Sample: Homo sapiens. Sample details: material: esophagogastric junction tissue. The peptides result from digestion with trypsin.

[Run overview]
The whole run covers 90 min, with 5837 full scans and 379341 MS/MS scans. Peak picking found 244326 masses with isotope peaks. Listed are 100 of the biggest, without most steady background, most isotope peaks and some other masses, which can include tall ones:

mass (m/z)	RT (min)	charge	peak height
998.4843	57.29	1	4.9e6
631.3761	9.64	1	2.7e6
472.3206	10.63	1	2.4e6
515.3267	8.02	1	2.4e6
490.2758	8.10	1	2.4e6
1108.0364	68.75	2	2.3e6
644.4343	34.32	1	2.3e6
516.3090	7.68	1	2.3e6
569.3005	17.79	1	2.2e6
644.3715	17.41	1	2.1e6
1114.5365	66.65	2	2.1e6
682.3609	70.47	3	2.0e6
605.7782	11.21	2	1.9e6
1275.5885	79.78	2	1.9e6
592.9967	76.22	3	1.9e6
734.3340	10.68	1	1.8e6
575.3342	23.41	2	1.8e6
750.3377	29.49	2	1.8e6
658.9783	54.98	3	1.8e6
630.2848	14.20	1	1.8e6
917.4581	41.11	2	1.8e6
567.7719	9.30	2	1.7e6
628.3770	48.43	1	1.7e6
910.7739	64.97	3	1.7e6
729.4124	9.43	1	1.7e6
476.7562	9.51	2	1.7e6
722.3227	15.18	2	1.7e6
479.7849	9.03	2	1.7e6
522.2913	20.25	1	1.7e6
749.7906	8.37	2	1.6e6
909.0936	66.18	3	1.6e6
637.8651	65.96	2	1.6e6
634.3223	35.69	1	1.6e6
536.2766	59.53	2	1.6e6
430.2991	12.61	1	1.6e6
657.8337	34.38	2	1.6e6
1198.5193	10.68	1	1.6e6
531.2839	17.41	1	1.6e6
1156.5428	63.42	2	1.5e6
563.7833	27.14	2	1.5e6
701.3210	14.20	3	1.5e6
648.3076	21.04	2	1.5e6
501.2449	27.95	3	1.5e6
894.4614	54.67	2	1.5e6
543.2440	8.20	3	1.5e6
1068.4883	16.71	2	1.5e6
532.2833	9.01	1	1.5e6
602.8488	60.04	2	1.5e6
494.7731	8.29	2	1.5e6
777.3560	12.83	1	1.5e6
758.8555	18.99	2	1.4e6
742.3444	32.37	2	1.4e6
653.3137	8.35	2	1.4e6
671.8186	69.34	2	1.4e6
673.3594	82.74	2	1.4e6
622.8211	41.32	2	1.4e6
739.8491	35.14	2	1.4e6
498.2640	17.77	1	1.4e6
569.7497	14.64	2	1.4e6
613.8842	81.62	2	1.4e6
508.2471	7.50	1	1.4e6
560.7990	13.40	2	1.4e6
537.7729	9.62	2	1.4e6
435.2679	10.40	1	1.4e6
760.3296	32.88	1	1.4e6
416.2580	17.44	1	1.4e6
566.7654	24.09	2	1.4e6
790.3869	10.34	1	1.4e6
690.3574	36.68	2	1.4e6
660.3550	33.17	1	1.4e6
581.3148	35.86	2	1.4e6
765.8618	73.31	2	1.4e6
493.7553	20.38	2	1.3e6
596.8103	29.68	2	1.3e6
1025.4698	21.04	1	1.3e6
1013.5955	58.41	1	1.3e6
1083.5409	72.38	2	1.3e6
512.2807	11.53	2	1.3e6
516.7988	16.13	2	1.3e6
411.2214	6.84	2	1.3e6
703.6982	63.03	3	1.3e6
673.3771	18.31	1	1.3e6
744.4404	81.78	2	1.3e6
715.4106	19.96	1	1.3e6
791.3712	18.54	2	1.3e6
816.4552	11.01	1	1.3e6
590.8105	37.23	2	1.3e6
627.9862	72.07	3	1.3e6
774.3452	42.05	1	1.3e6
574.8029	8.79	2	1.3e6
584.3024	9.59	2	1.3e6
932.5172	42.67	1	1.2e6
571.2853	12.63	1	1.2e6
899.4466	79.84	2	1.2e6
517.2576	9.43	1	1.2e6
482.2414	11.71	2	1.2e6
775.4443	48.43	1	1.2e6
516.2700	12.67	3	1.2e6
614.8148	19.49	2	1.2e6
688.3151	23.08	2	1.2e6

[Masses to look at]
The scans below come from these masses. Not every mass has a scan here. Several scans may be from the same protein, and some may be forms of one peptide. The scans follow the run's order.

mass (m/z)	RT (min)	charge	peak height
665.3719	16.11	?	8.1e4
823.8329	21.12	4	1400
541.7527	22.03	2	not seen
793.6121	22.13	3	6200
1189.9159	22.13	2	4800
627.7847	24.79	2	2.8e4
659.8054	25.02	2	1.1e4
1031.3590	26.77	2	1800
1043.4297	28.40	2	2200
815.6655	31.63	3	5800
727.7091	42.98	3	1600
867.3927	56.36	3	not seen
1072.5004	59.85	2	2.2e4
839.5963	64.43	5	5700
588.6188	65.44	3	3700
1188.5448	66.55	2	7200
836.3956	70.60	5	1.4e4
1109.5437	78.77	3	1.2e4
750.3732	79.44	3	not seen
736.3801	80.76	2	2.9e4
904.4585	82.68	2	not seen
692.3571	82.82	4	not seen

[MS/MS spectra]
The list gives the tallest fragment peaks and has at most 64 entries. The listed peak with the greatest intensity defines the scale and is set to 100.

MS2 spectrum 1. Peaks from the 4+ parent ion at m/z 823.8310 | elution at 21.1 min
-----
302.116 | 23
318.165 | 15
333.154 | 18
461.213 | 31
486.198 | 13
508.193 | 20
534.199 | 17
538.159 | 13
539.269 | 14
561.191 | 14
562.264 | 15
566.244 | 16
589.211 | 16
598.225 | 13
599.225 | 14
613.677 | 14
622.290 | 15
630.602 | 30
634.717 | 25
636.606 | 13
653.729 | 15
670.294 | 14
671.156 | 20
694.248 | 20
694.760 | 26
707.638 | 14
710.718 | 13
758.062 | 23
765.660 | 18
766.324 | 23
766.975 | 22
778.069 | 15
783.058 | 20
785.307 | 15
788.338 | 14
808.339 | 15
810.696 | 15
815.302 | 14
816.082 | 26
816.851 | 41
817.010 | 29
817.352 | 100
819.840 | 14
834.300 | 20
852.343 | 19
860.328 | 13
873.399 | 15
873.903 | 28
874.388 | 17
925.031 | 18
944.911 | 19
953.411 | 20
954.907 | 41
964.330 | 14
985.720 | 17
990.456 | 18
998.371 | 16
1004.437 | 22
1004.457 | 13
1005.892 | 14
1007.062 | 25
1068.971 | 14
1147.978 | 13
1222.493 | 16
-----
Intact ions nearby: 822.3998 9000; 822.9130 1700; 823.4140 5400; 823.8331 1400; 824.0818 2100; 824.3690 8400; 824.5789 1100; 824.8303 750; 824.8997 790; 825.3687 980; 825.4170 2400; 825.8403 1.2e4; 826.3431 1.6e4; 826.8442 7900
Sequence: FQGQTC(+57.02)EM(+15.99)C(+57.02)QTC(+57.02)LGVC(+57.02)AEHKEC(+57.02)VQC(+57.02)R (probable)
Source protein: Integrin beta-1 (ITGB1, P05556)
Assigned peaks:
  788.34 y12^2+
  816.85 y13^2+
  873.40 y14^2+
  953.41 y15^2+
  1147.98 y18^2+
  765.66 y18^3+
  333.15 b3
  461.21 b4
  562.26 b5
  998.37 b8
  808.34 y13-NH3^2+
  944.91 y15-NH3^2+
  834.30 b7-NH3
  538.16 TC(+57.02)EM(+15.99) internal
  873.90 y14^2+ 13C

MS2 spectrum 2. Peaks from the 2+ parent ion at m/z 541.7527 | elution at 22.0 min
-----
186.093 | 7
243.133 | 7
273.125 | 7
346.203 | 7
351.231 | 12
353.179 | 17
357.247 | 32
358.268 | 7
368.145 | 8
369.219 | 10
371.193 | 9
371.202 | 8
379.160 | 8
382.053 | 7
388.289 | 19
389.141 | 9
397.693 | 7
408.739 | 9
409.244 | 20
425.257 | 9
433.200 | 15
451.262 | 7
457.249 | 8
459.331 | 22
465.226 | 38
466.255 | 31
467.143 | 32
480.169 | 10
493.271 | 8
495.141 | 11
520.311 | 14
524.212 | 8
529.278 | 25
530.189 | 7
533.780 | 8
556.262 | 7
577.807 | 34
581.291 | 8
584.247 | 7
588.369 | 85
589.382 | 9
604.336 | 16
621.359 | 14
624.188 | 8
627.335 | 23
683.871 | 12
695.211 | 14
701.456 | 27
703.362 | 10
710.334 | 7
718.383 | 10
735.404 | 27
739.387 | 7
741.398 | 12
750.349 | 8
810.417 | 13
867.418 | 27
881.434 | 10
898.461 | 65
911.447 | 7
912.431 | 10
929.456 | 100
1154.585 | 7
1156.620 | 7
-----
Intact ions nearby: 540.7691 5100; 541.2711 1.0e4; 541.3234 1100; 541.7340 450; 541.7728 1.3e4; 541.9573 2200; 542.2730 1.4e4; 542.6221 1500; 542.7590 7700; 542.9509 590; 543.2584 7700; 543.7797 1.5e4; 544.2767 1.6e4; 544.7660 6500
Sequence: C(+47.98)DDLEALKK (probable)
Source protein: Integrin beta-1 (ITGB1, P05556)
Assigned peaks:
  388.29 y3
  459.33 y4
  588.37 y5
  701.46 y6
  351.23 y6^2+
  408.74 y7^2+
  466.26 y8^2+
  382.05 b3
  495.14 b4
  624.19 b5
  695.21 b6
  457.25 y8-H2O^2+
  467.14 a4

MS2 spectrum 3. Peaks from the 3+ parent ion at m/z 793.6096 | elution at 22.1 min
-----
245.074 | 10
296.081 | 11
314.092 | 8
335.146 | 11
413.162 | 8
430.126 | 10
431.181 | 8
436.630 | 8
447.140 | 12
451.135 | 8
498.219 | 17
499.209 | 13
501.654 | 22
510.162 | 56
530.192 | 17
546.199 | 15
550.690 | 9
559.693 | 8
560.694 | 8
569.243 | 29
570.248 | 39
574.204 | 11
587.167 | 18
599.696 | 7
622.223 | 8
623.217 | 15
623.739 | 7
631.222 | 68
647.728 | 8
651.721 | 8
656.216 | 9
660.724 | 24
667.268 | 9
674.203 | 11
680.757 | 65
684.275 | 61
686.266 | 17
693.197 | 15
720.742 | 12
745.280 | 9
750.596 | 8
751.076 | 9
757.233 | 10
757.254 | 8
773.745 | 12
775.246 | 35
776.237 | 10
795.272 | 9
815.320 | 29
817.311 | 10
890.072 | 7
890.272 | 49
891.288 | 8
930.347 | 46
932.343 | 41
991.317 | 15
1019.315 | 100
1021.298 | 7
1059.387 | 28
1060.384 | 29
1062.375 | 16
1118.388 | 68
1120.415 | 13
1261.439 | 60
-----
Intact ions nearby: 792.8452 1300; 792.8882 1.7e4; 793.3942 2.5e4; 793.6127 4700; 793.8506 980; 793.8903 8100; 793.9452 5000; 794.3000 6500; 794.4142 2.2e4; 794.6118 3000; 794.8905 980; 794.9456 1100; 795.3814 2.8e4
Sequence: HC(+57.02)EC(+57.02)STDEVN(+0.98)SEDMDAYC(+57.02)R (probable)
Source protein: Integrin beta-1 (ITGB1, P05556)
Assigned peaks:
  335.15 y2
  498.22 y3
  569.24 y4
  684.28 y5
  815.32 y6
  930.35 y7
  1059.39 y8
  530.19 y8^2+
  1261.44 y10
  631.22 y10^2+
  680.76 y11^2+
  745.28 y12^2+
  587.17 b4
  674.20 b5
  775.25 b6
  890.27 b7
  1019.32 b8
  510.16 b8^2+
  1118.39 b9
  559.69 b9^2+
  660.72 b11^2+
  622.22 y10-H2O^2+
  757.23 b6-H2O
  436.63 b7-H2O^2+
  550.69 b9-H2O^2+
  651.72 b11-H2O^2+
  773.75 b13-H2O^2+
  991.32 a8
  245.07 DE internal
  1060.38 y8 13C

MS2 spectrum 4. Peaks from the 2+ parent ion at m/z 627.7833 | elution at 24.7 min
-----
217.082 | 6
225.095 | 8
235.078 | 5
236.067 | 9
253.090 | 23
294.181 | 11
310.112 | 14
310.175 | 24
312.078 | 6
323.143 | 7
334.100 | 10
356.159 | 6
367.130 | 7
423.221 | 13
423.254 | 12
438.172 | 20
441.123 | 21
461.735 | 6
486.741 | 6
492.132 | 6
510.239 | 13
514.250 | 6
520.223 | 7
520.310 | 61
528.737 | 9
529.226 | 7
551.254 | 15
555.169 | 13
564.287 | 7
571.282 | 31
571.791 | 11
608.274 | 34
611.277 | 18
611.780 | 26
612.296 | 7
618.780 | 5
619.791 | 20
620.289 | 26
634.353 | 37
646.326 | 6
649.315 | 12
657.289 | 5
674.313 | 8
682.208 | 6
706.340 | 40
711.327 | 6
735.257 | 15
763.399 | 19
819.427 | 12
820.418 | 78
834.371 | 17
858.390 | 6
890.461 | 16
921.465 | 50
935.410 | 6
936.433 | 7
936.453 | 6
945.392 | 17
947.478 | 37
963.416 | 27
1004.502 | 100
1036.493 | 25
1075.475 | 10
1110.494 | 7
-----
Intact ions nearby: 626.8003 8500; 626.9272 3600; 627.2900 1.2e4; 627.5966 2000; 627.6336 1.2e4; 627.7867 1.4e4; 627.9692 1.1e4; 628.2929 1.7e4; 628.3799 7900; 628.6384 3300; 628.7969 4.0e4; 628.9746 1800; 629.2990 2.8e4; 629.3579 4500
Sequence: W(+31.99)DTGENPIYK (probable)
Source protein: Integrin beta-1 (ITGB1, P05556)
Assigned peaks:
  310.18 y2
  423.25 y3
  520.31 y4
  634.35 y5
  763.40 y6
  820.42 y7
  921.47 y8
  1036.49 y9
  334.10 b2
  735.26 b6
  945.39 b8
  510.24 y9-NH3^2+
  618.78 p-H2O^2+

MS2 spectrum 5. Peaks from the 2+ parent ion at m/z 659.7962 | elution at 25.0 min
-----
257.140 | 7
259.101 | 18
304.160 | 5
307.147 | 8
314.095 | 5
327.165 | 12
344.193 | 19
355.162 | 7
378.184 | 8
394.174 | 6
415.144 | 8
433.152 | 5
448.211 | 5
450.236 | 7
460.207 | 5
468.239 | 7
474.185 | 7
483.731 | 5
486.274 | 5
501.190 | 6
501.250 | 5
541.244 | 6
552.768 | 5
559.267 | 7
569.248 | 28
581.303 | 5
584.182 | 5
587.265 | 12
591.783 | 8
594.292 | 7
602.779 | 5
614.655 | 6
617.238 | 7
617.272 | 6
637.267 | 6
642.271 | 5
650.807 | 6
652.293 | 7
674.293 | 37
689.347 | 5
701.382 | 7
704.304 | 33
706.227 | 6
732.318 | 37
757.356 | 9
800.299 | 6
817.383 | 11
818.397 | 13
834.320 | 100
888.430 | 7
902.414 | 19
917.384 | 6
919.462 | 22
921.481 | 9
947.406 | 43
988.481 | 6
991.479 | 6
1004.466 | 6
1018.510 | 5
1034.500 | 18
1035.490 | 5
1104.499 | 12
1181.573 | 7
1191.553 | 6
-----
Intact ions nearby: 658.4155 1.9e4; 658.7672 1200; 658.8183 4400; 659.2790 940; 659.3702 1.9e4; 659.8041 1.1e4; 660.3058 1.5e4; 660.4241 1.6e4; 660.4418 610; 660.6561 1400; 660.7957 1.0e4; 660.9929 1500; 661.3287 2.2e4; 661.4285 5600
Sequence: SNGLIC(+57.02)GGN(-17.03)GVC(+57.02)K (likely)
Source protein: Integrin beta-1 (ITGB1, P05556), if the peptide is right
Assigned peaks:
  307.15 y2
  617.27 y6
  674.29 y7
  834.32 y8
  947.41 y9
  559.27 y11^2+
  259.10 b3
  355.16 b4-NH3
  468.24 b5-NH3

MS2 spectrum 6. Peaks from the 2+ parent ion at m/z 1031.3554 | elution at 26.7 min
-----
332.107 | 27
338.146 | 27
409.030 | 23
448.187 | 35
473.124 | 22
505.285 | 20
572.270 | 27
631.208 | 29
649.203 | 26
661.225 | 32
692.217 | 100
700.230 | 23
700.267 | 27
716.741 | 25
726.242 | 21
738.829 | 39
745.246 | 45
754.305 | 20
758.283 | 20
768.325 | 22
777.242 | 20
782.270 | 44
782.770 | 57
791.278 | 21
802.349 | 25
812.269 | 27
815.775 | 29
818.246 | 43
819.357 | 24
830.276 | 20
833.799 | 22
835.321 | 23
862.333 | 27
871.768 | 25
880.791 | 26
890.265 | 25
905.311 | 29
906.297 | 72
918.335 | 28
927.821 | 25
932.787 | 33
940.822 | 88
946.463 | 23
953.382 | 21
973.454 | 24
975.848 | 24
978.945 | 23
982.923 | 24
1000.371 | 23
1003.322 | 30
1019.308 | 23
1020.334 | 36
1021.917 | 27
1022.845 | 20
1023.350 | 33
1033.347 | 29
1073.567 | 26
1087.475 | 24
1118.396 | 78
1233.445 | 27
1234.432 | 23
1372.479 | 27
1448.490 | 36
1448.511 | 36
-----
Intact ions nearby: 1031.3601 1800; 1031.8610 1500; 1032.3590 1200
Compared with scan 3, the neutral mass is about 317.11 Da lighter. Shared peaks include scan 3's b7, b8 and b9.
Sequence: HC(+57.02)EC(+57.02)STDEVNSEDMDAY (confident)
Source protein: Integrin beta-1 (ITGB1, P05556)
Assigned peaks:
  830.28 y7
  890.27 b7
  1019.31 b8
  1118.40 b9
  1448.51 b12
  782.27 b13^2+
  905.31 b15^2+
  940.82 b16^2+
  812.27 y7-H2O
  1022.85 p-NH3^2+
  782.77 b13^2+ 13C
  1023.35 p-NH3^2+ 13C

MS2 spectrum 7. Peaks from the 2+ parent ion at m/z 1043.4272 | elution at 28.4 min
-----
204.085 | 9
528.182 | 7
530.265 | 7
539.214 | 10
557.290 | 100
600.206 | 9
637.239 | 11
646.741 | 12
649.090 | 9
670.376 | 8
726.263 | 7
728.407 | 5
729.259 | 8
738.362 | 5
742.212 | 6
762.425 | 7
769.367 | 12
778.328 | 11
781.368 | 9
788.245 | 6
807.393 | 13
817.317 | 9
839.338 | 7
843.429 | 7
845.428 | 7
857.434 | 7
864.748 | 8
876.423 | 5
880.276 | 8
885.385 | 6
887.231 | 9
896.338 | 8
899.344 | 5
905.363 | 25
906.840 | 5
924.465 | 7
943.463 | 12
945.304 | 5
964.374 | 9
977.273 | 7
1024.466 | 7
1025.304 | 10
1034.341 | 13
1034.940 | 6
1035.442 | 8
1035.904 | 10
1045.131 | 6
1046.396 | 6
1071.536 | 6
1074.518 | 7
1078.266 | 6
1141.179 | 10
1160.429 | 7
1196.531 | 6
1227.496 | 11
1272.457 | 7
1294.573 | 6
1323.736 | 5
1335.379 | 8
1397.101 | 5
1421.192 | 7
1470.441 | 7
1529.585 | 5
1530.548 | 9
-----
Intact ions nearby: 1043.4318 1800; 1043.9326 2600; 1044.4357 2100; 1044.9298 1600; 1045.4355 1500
Sequence: YIC(+57.02)EC(+57.02)EC(+57.02)QSEGIPESPK (likely)
Source protein: Integrin beta-1 (ITGB1, P05556), if the peptide is right
Assigned peaks:
  557.29 y5
  670.38 y6
  943.46 y9
  1071.54 y10
  905.36 y15^2+
  726.26 b5
  1529.59 b12
  896.34 y15-H2O^2+

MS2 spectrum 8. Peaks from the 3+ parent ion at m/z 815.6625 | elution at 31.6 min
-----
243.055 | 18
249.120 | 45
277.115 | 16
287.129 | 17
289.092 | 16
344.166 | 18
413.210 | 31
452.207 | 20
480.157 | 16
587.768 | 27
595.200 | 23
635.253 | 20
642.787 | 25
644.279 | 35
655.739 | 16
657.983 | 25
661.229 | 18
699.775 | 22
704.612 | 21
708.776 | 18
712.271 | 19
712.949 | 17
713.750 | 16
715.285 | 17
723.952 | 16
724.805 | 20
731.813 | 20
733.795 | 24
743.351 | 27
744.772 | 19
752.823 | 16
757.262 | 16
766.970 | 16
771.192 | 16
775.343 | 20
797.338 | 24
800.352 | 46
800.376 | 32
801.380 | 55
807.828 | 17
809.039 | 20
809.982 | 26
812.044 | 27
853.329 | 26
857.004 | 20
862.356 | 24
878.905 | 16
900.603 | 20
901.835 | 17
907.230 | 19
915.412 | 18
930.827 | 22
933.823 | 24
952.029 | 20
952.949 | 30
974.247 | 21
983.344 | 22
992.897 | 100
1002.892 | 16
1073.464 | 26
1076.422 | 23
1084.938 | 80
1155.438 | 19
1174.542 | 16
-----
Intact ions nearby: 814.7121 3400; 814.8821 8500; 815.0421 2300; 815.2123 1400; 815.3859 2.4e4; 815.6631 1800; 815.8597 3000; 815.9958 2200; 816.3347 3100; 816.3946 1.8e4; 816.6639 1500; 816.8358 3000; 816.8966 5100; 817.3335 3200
Sequence: FQ(+0.98)GQTC(+57.02)EMC(+57.02)QTC(+57.02)LGVC(+57.02)AEHK (possible); alternatively FQGQTC(+57.02)EMC(+57.02)QTC(+57.02)LGVC(+57.02)AEHK at M+1 (unlikely)
Either deamidation, or the instrument picked a heavier isotope.
Source protein: Integrin beta-1 (ITGB1, P05556), if the peptide is right
Assigned peaks, taking the likeliest candidate:
  413.21 y3
  644.28 y5
  743.35 y6
  800.38 y7
  1174.54 y10
  587.77 y10^2+
  731.81 y12^2+
  797.34 y13^2+
  1084.94 y18^2+
  277.12 b2
  983.34 b8
  642.79 y11-H2O^2+
  853.33 y14-NH3^2+
  1076.42 y18-NH3^2+
  249.12 a2
  809.98 p-NH3^3+

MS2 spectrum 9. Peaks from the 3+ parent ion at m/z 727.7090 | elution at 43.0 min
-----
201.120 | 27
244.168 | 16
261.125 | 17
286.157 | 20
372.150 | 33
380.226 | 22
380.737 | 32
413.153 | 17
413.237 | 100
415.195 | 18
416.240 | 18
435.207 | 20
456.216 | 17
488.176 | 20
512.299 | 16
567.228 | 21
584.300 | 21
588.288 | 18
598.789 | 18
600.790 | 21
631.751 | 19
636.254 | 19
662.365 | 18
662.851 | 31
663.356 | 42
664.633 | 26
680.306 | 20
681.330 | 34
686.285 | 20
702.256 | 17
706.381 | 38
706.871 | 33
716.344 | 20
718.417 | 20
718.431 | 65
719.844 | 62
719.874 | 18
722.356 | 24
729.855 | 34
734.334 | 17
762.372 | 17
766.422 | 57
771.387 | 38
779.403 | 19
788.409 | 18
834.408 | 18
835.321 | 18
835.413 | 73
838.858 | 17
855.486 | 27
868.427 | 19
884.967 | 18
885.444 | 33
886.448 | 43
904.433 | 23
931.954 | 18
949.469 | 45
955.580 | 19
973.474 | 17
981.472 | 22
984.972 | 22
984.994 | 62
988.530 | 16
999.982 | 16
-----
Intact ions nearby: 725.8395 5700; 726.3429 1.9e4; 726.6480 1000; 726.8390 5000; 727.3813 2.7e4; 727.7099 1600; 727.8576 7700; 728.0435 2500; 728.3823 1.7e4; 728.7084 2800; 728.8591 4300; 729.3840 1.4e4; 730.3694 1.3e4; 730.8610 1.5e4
Sequence: LVAEVEESPETAAHPGPIVVH (probable)
Source protein: Tyrosine-protein phosphatase non-receptor type 7 (PTPN7, P35236)
Assigned peaks:
  718.43 y7
  855.49 y8
  662.85 y13^2+
  706.38 y14^2+
  835.41 y16^2+
  949.47 y18^2+
  984.99 y19^2+
  413.24 b4
  512.30 b5
  663.36 y13^2+ 13C

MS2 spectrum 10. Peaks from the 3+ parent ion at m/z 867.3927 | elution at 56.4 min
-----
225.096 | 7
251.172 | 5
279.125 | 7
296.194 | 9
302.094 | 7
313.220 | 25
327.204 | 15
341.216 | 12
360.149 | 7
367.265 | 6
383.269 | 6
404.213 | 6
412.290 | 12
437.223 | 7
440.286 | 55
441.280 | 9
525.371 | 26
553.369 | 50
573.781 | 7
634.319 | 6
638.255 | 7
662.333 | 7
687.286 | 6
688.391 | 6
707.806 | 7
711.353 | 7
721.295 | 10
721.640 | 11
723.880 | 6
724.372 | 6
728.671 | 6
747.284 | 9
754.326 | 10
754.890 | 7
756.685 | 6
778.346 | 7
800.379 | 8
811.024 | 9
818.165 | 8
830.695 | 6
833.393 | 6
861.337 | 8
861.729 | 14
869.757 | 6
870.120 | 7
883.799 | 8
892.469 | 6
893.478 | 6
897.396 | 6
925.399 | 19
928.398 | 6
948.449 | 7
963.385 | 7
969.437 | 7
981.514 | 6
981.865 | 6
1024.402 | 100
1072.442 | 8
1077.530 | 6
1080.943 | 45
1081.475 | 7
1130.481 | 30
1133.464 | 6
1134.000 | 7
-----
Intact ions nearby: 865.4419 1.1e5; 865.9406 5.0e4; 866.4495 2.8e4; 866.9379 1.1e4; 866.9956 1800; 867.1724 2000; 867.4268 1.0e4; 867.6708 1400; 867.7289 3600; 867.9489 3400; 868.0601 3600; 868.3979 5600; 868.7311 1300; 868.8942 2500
Sequence: LGGIVLPNDGQC(+57.02)HLENNMYTMSH (possible)
Source protein: Integrin beta-1 (ITGB1, P05556), if the peptide is right
Assigned peaks:
  638.26 y5
  861.34 y14^2+
  1024.40 y17^2+
  1080.94 y18^2+
  1130.48 y19^2+
  341.22 b4
  440.29 b5
  553.37 b6
  225.10 y2-H2O
  1072.44 y18-NH3^2+
  313.22 a4
  412.29 a5
  525.37 a6
  861.73 p-NH3^3+
  327.20 GGIV internal

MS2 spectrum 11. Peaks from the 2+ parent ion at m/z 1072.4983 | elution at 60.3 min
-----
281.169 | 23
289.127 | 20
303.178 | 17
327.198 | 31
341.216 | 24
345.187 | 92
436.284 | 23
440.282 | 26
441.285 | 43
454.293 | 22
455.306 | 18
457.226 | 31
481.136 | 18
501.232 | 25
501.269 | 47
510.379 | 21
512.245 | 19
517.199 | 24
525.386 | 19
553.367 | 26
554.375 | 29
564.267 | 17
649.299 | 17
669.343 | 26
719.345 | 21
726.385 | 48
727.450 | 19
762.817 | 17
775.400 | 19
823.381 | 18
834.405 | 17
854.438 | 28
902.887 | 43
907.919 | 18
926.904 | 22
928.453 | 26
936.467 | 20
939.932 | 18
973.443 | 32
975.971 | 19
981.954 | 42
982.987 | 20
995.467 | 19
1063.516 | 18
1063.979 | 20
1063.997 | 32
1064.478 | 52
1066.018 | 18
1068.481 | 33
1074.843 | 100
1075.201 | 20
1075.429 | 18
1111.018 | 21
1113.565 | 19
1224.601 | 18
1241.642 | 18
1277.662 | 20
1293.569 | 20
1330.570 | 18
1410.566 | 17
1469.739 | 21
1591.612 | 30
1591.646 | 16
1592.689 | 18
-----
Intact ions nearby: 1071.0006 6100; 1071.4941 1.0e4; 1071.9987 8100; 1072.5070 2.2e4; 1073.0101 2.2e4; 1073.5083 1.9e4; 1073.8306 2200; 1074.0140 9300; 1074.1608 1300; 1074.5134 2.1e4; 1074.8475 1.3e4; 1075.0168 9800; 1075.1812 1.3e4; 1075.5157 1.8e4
Sequence: LGGIVLPNDGQC(+57.02)HLENNMY (possible)
Source protein: Integrin beta-1 (ITGB1, P05556), if the peptide is right
Assigned peaks:
  1591.61 y13
  341.22 b4
  440.28 b5
  553.37 b6
  1224.60 b12
  981.95 b18^2+
  907.92 b17-NH3^2+
  973.44 b18-NH3^2+
  1063.98 p-NH3^2+

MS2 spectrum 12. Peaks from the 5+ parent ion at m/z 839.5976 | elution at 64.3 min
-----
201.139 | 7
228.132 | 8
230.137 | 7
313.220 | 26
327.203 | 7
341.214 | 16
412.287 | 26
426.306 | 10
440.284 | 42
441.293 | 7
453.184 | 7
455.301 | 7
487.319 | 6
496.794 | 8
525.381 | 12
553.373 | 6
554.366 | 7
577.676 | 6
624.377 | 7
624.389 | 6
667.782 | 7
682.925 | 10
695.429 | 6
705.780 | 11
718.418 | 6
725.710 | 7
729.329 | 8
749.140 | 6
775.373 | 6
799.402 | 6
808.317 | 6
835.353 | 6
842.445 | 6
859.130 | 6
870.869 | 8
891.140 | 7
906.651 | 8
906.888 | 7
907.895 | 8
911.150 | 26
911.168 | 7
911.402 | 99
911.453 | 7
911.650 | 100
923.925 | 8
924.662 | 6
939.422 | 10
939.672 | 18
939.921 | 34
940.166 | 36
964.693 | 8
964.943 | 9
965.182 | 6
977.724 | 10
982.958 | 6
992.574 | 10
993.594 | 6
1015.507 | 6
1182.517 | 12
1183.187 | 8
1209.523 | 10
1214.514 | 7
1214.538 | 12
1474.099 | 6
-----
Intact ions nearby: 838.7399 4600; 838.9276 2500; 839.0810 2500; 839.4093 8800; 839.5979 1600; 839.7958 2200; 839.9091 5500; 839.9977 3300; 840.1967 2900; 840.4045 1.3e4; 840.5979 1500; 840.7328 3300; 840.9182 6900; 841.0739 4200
Sequence: LGGIVLPNDGQC(+57.02)HLENNMYTM(+15.99)SHYYDYPSIAHLVQK (unlikely); alternatively LGGIVLPNDGQC(+57.02)HLENNM(+15.99)YTMSHYYDYPSIAHLVQK (unlikely)
These differ only in where the modification sits.
Source protein: Integrin beta-1 (ITGB1, P05556), if the peptide is right
Assigned peaks, taking the likeliest candidate:
  487.32 y4
  624.38 y5
  695.43 y6
  992.57 y9
  496.79 y9^2+
  1214.54 y30^3+
  228.13 b3
  341.21 b4
  440.28 b5
  553.37 b6
  313.22 a4
  412.29 a5

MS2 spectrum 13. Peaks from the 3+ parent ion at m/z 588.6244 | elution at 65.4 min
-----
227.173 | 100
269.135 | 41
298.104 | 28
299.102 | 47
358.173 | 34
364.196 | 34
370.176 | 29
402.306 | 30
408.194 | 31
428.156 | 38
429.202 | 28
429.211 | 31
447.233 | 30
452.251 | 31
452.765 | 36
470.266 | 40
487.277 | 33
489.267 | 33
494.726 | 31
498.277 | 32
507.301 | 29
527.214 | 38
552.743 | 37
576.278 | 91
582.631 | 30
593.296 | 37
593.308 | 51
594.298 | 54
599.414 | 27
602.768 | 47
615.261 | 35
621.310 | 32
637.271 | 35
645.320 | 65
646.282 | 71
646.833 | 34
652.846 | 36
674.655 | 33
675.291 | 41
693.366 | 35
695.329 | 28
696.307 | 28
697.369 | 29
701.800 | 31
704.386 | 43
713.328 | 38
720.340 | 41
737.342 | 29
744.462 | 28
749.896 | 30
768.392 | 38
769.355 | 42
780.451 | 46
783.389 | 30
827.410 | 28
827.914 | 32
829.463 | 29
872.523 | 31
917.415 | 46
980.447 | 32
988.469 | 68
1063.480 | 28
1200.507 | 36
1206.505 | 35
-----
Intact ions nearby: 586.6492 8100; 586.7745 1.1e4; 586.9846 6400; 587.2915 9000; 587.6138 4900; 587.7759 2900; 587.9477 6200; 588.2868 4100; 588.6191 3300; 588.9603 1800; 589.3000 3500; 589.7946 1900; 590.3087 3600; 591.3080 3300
Sequence: LLVFSTDAGFHFAGD(-18.01)GK (probable)
Source protein: Integrin beta-1 (ITGB1, P05556)
Assigned peaks:
  358.17 y4
  429.21 y5
  576.28 y6
  713.33 y7
  917.42 y9
  988.47 y10
  494.73 y10^2+
  602.77 y12^2+
  646.28 y13^2+
  769.36 y15^2+
  227.17 b2
  695.33 y7-H2O
  696.31 y7-NH3
  637.27 y13-H2O^2+
  582.63 p-H2O^3+

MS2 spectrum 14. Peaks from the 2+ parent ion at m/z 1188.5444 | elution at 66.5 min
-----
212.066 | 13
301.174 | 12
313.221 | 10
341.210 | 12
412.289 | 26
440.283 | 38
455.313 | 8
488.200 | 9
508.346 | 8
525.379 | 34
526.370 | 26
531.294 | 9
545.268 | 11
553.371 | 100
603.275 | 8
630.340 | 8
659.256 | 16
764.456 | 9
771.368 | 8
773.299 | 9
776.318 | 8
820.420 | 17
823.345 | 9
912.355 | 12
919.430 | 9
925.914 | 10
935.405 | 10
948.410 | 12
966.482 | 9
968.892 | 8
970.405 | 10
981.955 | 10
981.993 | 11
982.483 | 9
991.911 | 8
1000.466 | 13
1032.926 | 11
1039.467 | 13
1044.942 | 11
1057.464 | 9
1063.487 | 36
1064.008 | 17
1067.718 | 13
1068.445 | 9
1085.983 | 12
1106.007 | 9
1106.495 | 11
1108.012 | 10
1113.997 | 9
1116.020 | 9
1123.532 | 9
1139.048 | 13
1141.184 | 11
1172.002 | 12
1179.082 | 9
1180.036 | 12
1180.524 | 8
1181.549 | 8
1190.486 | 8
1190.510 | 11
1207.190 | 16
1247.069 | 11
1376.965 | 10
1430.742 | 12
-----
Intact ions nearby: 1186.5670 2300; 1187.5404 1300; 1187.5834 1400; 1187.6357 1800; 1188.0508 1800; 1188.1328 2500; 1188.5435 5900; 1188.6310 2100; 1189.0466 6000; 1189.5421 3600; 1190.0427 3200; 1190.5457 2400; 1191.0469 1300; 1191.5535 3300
Sequence: LGGIVLPNDGQC(+57.02)HLENNMYTM (probable)
Source protein: Integrin beta-1 (ITGB1, P05556)
Assigned peaks:
  659.26 y5
  773.30 y6
  912.36 y15^2+
  968.89 y16^2+
  341.21 b4
  440.28 b5
  553.37 b6
  764.46 b8
  981.96 b18^2+
  1063.49 b19^2+
  1114.00 b20^2+
  313.22 a4
  412.29 a5
  1180.04 p-NH3^2+

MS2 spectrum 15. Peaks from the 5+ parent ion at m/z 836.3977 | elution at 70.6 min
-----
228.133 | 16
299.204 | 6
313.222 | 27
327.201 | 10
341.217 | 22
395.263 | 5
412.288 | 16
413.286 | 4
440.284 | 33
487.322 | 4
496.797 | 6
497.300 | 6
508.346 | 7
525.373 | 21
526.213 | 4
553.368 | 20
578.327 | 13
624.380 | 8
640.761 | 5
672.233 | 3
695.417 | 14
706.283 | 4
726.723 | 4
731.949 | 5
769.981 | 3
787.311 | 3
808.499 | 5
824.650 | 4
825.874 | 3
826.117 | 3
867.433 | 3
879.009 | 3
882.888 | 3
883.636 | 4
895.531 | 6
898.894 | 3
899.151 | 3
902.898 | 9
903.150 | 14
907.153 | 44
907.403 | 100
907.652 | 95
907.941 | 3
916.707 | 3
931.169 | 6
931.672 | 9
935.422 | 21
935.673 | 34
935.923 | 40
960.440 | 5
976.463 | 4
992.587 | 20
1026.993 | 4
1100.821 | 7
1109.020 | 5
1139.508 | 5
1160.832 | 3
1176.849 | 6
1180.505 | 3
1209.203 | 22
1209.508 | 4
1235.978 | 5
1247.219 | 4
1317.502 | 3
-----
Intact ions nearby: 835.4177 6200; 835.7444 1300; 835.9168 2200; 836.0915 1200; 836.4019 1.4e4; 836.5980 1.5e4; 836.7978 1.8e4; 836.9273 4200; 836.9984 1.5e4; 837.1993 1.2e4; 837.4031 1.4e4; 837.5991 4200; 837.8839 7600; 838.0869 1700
Relative to scan 14, this peptide measures about 1801.88 Da heavier. Shared peaks include scan 14's b4, b5 and b6.
Sequence: LGGIVLPNDGQC(+57.02)HLENNMYTMSHYYDYPSIAHLVQK (probable)
Source protein: Integrin beta-1 (ITGB1, P05556)
Assigned peaks:
  487.32 y4
  624.38 y5
  695.42 y6
  808.50 y7
  895.53 y8
  992.59 y9
  496.80 y9^2+
  578.33 y10^2+
  867.43 y14^2+
  976.46 y16^2+
  1026.99 y17^2+
  1176.85 y29^3+
  1209.20 y30^3+
  228.13 b3
  341.22 b4
  440.28 b5
  553.37 b6
  313.22 a4
  412.29 a5
  525.37 a6
  327.20 GGIV internal
  672.23 PNDGQC(+57.02) internal
  497.30 y9^2+ 13C

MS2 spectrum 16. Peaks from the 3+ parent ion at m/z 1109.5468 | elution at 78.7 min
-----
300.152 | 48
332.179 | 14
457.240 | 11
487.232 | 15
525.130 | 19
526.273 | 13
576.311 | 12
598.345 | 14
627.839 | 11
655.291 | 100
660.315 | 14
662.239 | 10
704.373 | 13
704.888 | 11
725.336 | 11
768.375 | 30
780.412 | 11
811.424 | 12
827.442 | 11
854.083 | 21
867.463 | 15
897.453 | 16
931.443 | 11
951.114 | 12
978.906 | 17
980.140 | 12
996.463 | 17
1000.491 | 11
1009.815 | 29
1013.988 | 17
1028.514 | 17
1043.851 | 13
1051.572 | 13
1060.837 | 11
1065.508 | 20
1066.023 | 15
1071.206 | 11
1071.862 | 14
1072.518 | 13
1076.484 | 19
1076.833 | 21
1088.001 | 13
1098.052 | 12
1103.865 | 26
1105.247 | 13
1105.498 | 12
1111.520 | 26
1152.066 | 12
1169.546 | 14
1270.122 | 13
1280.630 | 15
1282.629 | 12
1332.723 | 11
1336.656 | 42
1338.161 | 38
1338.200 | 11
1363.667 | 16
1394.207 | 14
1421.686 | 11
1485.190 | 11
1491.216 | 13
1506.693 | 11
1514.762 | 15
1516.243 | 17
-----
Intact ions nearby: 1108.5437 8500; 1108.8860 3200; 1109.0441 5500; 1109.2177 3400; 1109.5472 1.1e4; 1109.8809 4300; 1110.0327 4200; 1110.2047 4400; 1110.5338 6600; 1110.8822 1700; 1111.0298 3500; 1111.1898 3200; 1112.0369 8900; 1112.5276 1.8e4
Sequence: GGMIQTAEQYQFLHHTLALYAGQLPEEPSP (possible)
Source protein: Tyrosine-protein phosphatase non-receptor type 7 (PTPN7, P35236), if the peptide is right
Assigned peaks:
  300.15 y3
  655.29 y6
  768.38 y7
  1270.12 y22^2+
  487.23 b5
  1013.99 b18^2+
  1152.07 b20^2+
  1336.66 b24^2+
  1169.55 y11-H2O
  1282.63 y12-H2O
  1103.87 p-NH3^3+
  526.27 QFLH internal

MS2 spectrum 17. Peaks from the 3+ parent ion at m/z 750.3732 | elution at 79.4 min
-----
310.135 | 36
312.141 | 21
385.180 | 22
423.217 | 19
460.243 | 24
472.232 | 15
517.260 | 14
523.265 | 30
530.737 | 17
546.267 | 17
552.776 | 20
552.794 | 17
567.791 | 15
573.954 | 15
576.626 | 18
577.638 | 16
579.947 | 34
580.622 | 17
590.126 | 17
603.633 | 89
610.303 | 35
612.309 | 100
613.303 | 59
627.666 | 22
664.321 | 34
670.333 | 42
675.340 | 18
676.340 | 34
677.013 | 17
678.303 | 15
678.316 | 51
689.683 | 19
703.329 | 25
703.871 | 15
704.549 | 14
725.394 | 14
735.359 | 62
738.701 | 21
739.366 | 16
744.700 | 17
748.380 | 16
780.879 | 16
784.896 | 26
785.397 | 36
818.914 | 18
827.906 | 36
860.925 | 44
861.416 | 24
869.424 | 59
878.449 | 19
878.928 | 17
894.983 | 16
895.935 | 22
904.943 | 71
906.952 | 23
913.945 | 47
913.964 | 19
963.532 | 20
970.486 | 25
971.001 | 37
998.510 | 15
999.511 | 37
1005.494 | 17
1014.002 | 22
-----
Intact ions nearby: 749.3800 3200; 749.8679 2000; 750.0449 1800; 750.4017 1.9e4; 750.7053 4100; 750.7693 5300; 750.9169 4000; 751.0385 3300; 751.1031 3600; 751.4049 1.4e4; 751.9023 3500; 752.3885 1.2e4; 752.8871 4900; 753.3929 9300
Sequence: ELHWHPQC(+57.02)PGLLVSTALSGF (probable)
Source protein: Glutamate-rich WD repeat-containing protein 1 (GRWD1, Q9BQ67)
Assigned peaks:
  310.14 y3
  423.22 y4
  703.33 b5
  678.32 b11^2+
  827.91 b14^2+
  913.95 b16^2+
  970.49 b17^2+
  1014.00 b18^2+
  664.32 y7-H2O
  818.91 b14-H2O^2+
  869.42 b15-H2O^2+
  904.94 b16-H2O^2+
  1005.49 b18-NH3^2+
  744.70 p-NH3^3+

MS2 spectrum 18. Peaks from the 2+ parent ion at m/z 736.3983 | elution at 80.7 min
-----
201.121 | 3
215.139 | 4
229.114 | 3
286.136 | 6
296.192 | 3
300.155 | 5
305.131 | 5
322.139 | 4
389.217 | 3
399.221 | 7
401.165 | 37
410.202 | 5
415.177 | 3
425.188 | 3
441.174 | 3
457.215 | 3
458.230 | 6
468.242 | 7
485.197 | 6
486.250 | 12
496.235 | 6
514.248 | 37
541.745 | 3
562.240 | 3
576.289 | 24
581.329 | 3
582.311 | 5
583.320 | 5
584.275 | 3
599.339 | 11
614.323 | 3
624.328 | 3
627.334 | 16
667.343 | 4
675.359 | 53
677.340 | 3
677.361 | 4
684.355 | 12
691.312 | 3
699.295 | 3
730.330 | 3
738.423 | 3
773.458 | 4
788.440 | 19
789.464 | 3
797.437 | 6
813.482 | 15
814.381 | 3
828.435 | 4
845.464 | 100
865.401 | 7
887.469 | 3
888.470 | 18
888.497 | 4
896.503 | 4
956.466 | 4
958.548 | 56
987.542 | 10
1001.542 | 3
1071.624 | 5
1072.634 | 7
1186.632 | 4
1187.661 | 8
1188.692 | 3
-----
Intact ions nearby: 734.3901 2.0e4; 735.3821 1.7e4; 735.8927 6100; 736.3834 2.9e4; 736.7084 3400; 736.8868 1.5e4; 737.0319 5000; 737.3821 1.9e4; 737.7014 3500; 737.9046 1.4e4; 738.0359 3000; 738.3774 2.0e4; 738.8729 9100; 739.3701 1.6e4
Sequence: GEVDILGIVC(+57.02)QLR (confident)
Source protein: Tyrosine-protein phosphatase non-receptor type 7 (PTPN7, P35236)
Assigned peaks:
  576.29 y4
  675.36 y5
  788.44 y6
  845.46 y7
  958.55 y8
  1071.62 y9
  286.14 b3
  401.17 b4
  514.25 b5
  627.33 b6
  684.36 b7
  797.44 b8
  896.50 b9
  828.44 y7-NH3
  496.24 b5-H2O
  599.34 a6
  399.22 DILG internal

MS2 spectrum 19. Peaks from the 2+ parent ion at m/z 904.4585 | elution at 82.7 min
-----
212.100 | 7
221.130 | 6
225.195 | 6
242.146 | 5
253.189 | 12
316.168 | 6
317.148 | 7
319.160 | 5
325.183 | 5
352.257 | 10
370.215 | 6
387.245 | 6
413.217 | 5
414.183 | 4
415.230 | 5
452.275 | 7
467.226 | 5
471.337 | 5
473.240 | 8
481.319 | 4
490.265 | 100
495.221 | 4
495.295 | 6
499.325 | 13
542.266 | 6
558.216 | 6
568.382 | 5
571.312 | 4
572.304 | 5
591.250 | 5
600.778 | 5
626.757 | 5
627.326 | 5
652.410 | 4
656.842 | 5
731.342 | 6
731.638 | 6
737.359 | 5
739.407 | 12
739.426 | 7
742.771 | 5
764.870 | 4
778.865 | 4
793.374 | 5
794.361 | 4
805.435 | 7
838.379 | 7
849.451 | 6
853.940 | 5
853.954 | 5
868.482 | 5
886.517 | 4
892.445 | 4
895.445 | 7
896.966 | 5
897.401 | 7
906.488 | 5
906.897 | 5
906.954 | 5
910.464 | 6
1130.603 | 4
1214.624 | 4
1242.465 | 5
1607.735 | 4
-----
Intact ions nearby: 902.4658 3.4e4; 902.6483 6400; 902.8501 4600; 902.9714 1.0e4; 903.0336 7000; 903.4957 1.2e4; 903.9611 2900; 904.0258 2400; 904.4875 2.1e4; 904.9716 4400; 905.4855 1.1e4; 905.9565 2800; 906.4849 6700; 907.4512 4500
Sequence: (+26.02)-LLVFSTDAGFHFAGDGK (possible)
Source protein: Integrin beta-1 (ITGB1, P05556), if the peptide is right
Assigned peaks:
  319.16 y3
  731.34 y7
  253.19 b2
  352.26 b3
  499.33 b4
  1214.62 b11
  495.22 y10-NH3^2+
  481.32 b4-H2O
  225.20 a2
  895.45 p-H2O^2+

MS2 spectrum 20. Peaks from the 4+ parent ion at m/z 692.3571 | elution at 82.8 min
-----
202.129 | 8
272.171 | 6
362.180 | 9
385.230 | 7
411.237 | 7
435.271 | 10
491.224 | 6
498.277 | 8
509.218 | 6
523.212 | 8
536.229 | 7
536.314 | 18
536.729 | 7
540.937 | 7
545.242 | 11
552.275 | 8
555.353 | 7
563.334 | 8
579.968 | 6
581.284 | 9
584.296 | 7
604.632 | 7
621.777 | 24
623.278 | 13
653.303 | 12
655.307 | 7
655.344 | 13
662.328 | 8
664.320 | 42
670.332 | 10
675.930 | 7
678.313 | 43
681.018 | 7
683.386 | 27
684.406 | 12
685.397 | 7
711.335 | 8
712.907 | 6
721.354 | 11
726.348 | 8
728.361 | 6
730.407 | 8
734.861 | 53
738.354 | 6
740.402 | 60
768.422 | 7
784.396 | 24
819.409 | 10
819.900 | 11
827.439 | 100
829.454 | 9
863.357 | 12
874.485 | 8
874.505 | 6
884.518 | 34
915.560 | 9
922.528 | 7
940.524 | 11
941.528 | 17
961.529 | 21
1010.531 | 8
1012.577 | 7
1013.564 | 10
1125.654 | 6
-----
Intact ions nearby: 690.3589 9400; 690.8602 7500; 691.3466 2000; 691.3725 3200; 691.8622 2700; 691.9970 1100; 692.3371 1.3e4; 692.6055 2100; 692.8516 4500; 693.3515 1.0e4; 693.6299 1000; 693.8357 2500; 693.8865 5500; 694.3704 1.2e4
Compared with scan 17, this peptide measures about 517.30 Da heavier. Recurring here: that scan's b11^2+. Shifted by that mass: scan 17's y3 to 827.44 (y7 here), y4 to 940.52 (y8 here).
Sequence: ELHWHPQC(+57.02)PGLLVSTALSGFTIFR (probable)
Source protein: Glutamate-rich WD repeat-containing protein 1 (GRWD1, Q9BQ67)
Assigned peaks:
  435.27 y3
  536.31 y4
  683.39 y5
  740.40 y6
  827.44 y7
  940.52 y8
  621.78 b10^2+
  678.31 b11^2+
  734.86 b12^2+
  784.40 b13^2+
  552.28 b14^3+
  362.18 b3-H2O
  536.23 b8-NH3^2+
  726.35 b12-NH3^2+
  653.30 PQC(+57.02)PGL internal
  536.73 b8-NH3^2+ 13C

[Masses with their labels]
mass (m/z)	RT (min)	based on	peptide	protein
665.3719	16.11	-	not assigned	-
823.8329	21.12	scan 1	FQGQTC(+57.02)EM(+15.99)C(+57.02)QTC(+57.02)LGVC(+57.02)AEHKEC(+57.02)VQC(+57.02)R	ITGB1
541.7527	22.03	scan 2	C(+47.98)DDLEALKK	ITGB1
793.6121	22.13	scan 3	HC(+57.02)EC(+57.02)STDEVN(+0.98)SEDMDAYC(+57.02)R	ITGB1
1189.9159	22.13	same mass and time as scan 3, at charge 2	HC(+57.02)EC(+57.02)STDEVN(+0.98)SEDMDAYC(+57.02)R	ITGB1
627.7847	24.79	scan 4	W(+31.99)DTGENPIYK	ITGB1
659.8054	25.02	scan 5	SNGLIC(+57.02)GGN(-17.03)GVC(+57.02)K (uncertain)	ITGB1, if the peptide is right
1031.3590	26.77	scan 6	HC(+57.02)EC(+57.02)STDEVNSEDMDAY	ITGB1
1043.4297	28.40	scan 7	YIC(+57.02)EC(+57.02)EC(+57.02)QSEGIPESPK (uncertain)	ITGB1, if the peptide is right
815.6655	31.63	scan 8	FQ(+0.98)GQTC(+57.02)EMC(+57.02)QTC(+57.02)LGVC(+57.02)AEHK (uncertain)	ITGB1, if the peptide is right
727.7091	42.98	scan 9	LVAEVEESPETAAHPGPIVVH	PTPN7
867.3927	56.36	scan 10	LGGIVLPNDGQC(+57.02)HLENNMYTMSH (uncertain)	ITGB1, if the peptide is right
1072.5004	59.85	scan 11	LGGIVLPNDGQC(+57.02)HLENNMY (uncertain)	ITGB1, if the peptide is right
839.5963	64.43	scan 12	LGGIVLPNDGQC(+57.02)HLENNMYTM(+15.99)SHYYDYPSIAHLVQK (only a guess)	ITGB1, if the peptide is right
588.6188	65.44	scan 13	LLVFSTDAGFHFAGD(-18.01)GK	ITGB1
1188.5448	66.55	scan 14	LGGIVLPNDGQC(+57.02)HLENNMYTM	ITGB1
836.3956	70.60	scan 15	LGGIVLPNDGQC(+57.02)HLENNMYTMSHYYDYPSIAHLVQK	ITGB1
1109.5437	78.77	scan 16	GGMIQTAEQYQFLHHTLALYAGQLPEEPSP (uncertain)	PTPN7, if the peptide is right
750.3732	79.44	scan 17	ELHWHPQC(+57.02)PGLLVSTALSGF	GRWD1
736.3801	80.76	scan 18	GEVDILGIVC(+57.02)QLR	PTPN7
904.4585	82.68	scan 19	(+26.02)-LLVFSTDAGFHFAGDGK (only a guess)	ITGB1, if the peptide is right
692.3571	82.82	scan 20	ELHWHPQC(+57.02)PGLLVSTALSGFTIFR	GRWD1

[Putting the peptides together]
- Scans 1, 2, 3, 4, 6, 13, 14 and 15: 8 peptides of Integrin beta-1 (ITGB1, P05556). These scans cover residues 64-72, 273-325, 499-517, 625-650 and 775-784 of its 798 residues. Scans 5, 7, 8, 10, 11, 12 and 19 may belong here too.
- Scans 9 and 18: 2 peptides of Tyrosine-protein phosphatase non-receptor type 7 (PTPN7, P35236). These scans cover residues 270-290 and 315-327 of its 360 residues. Scan 16 may belong here too.
- Scans 17 and 20: 2 peptides of Glutamate-rich WD repeat-containing protein 1 (GRWD1, Q9BQ67). These scans cover residues 419-442 of its 446 residues.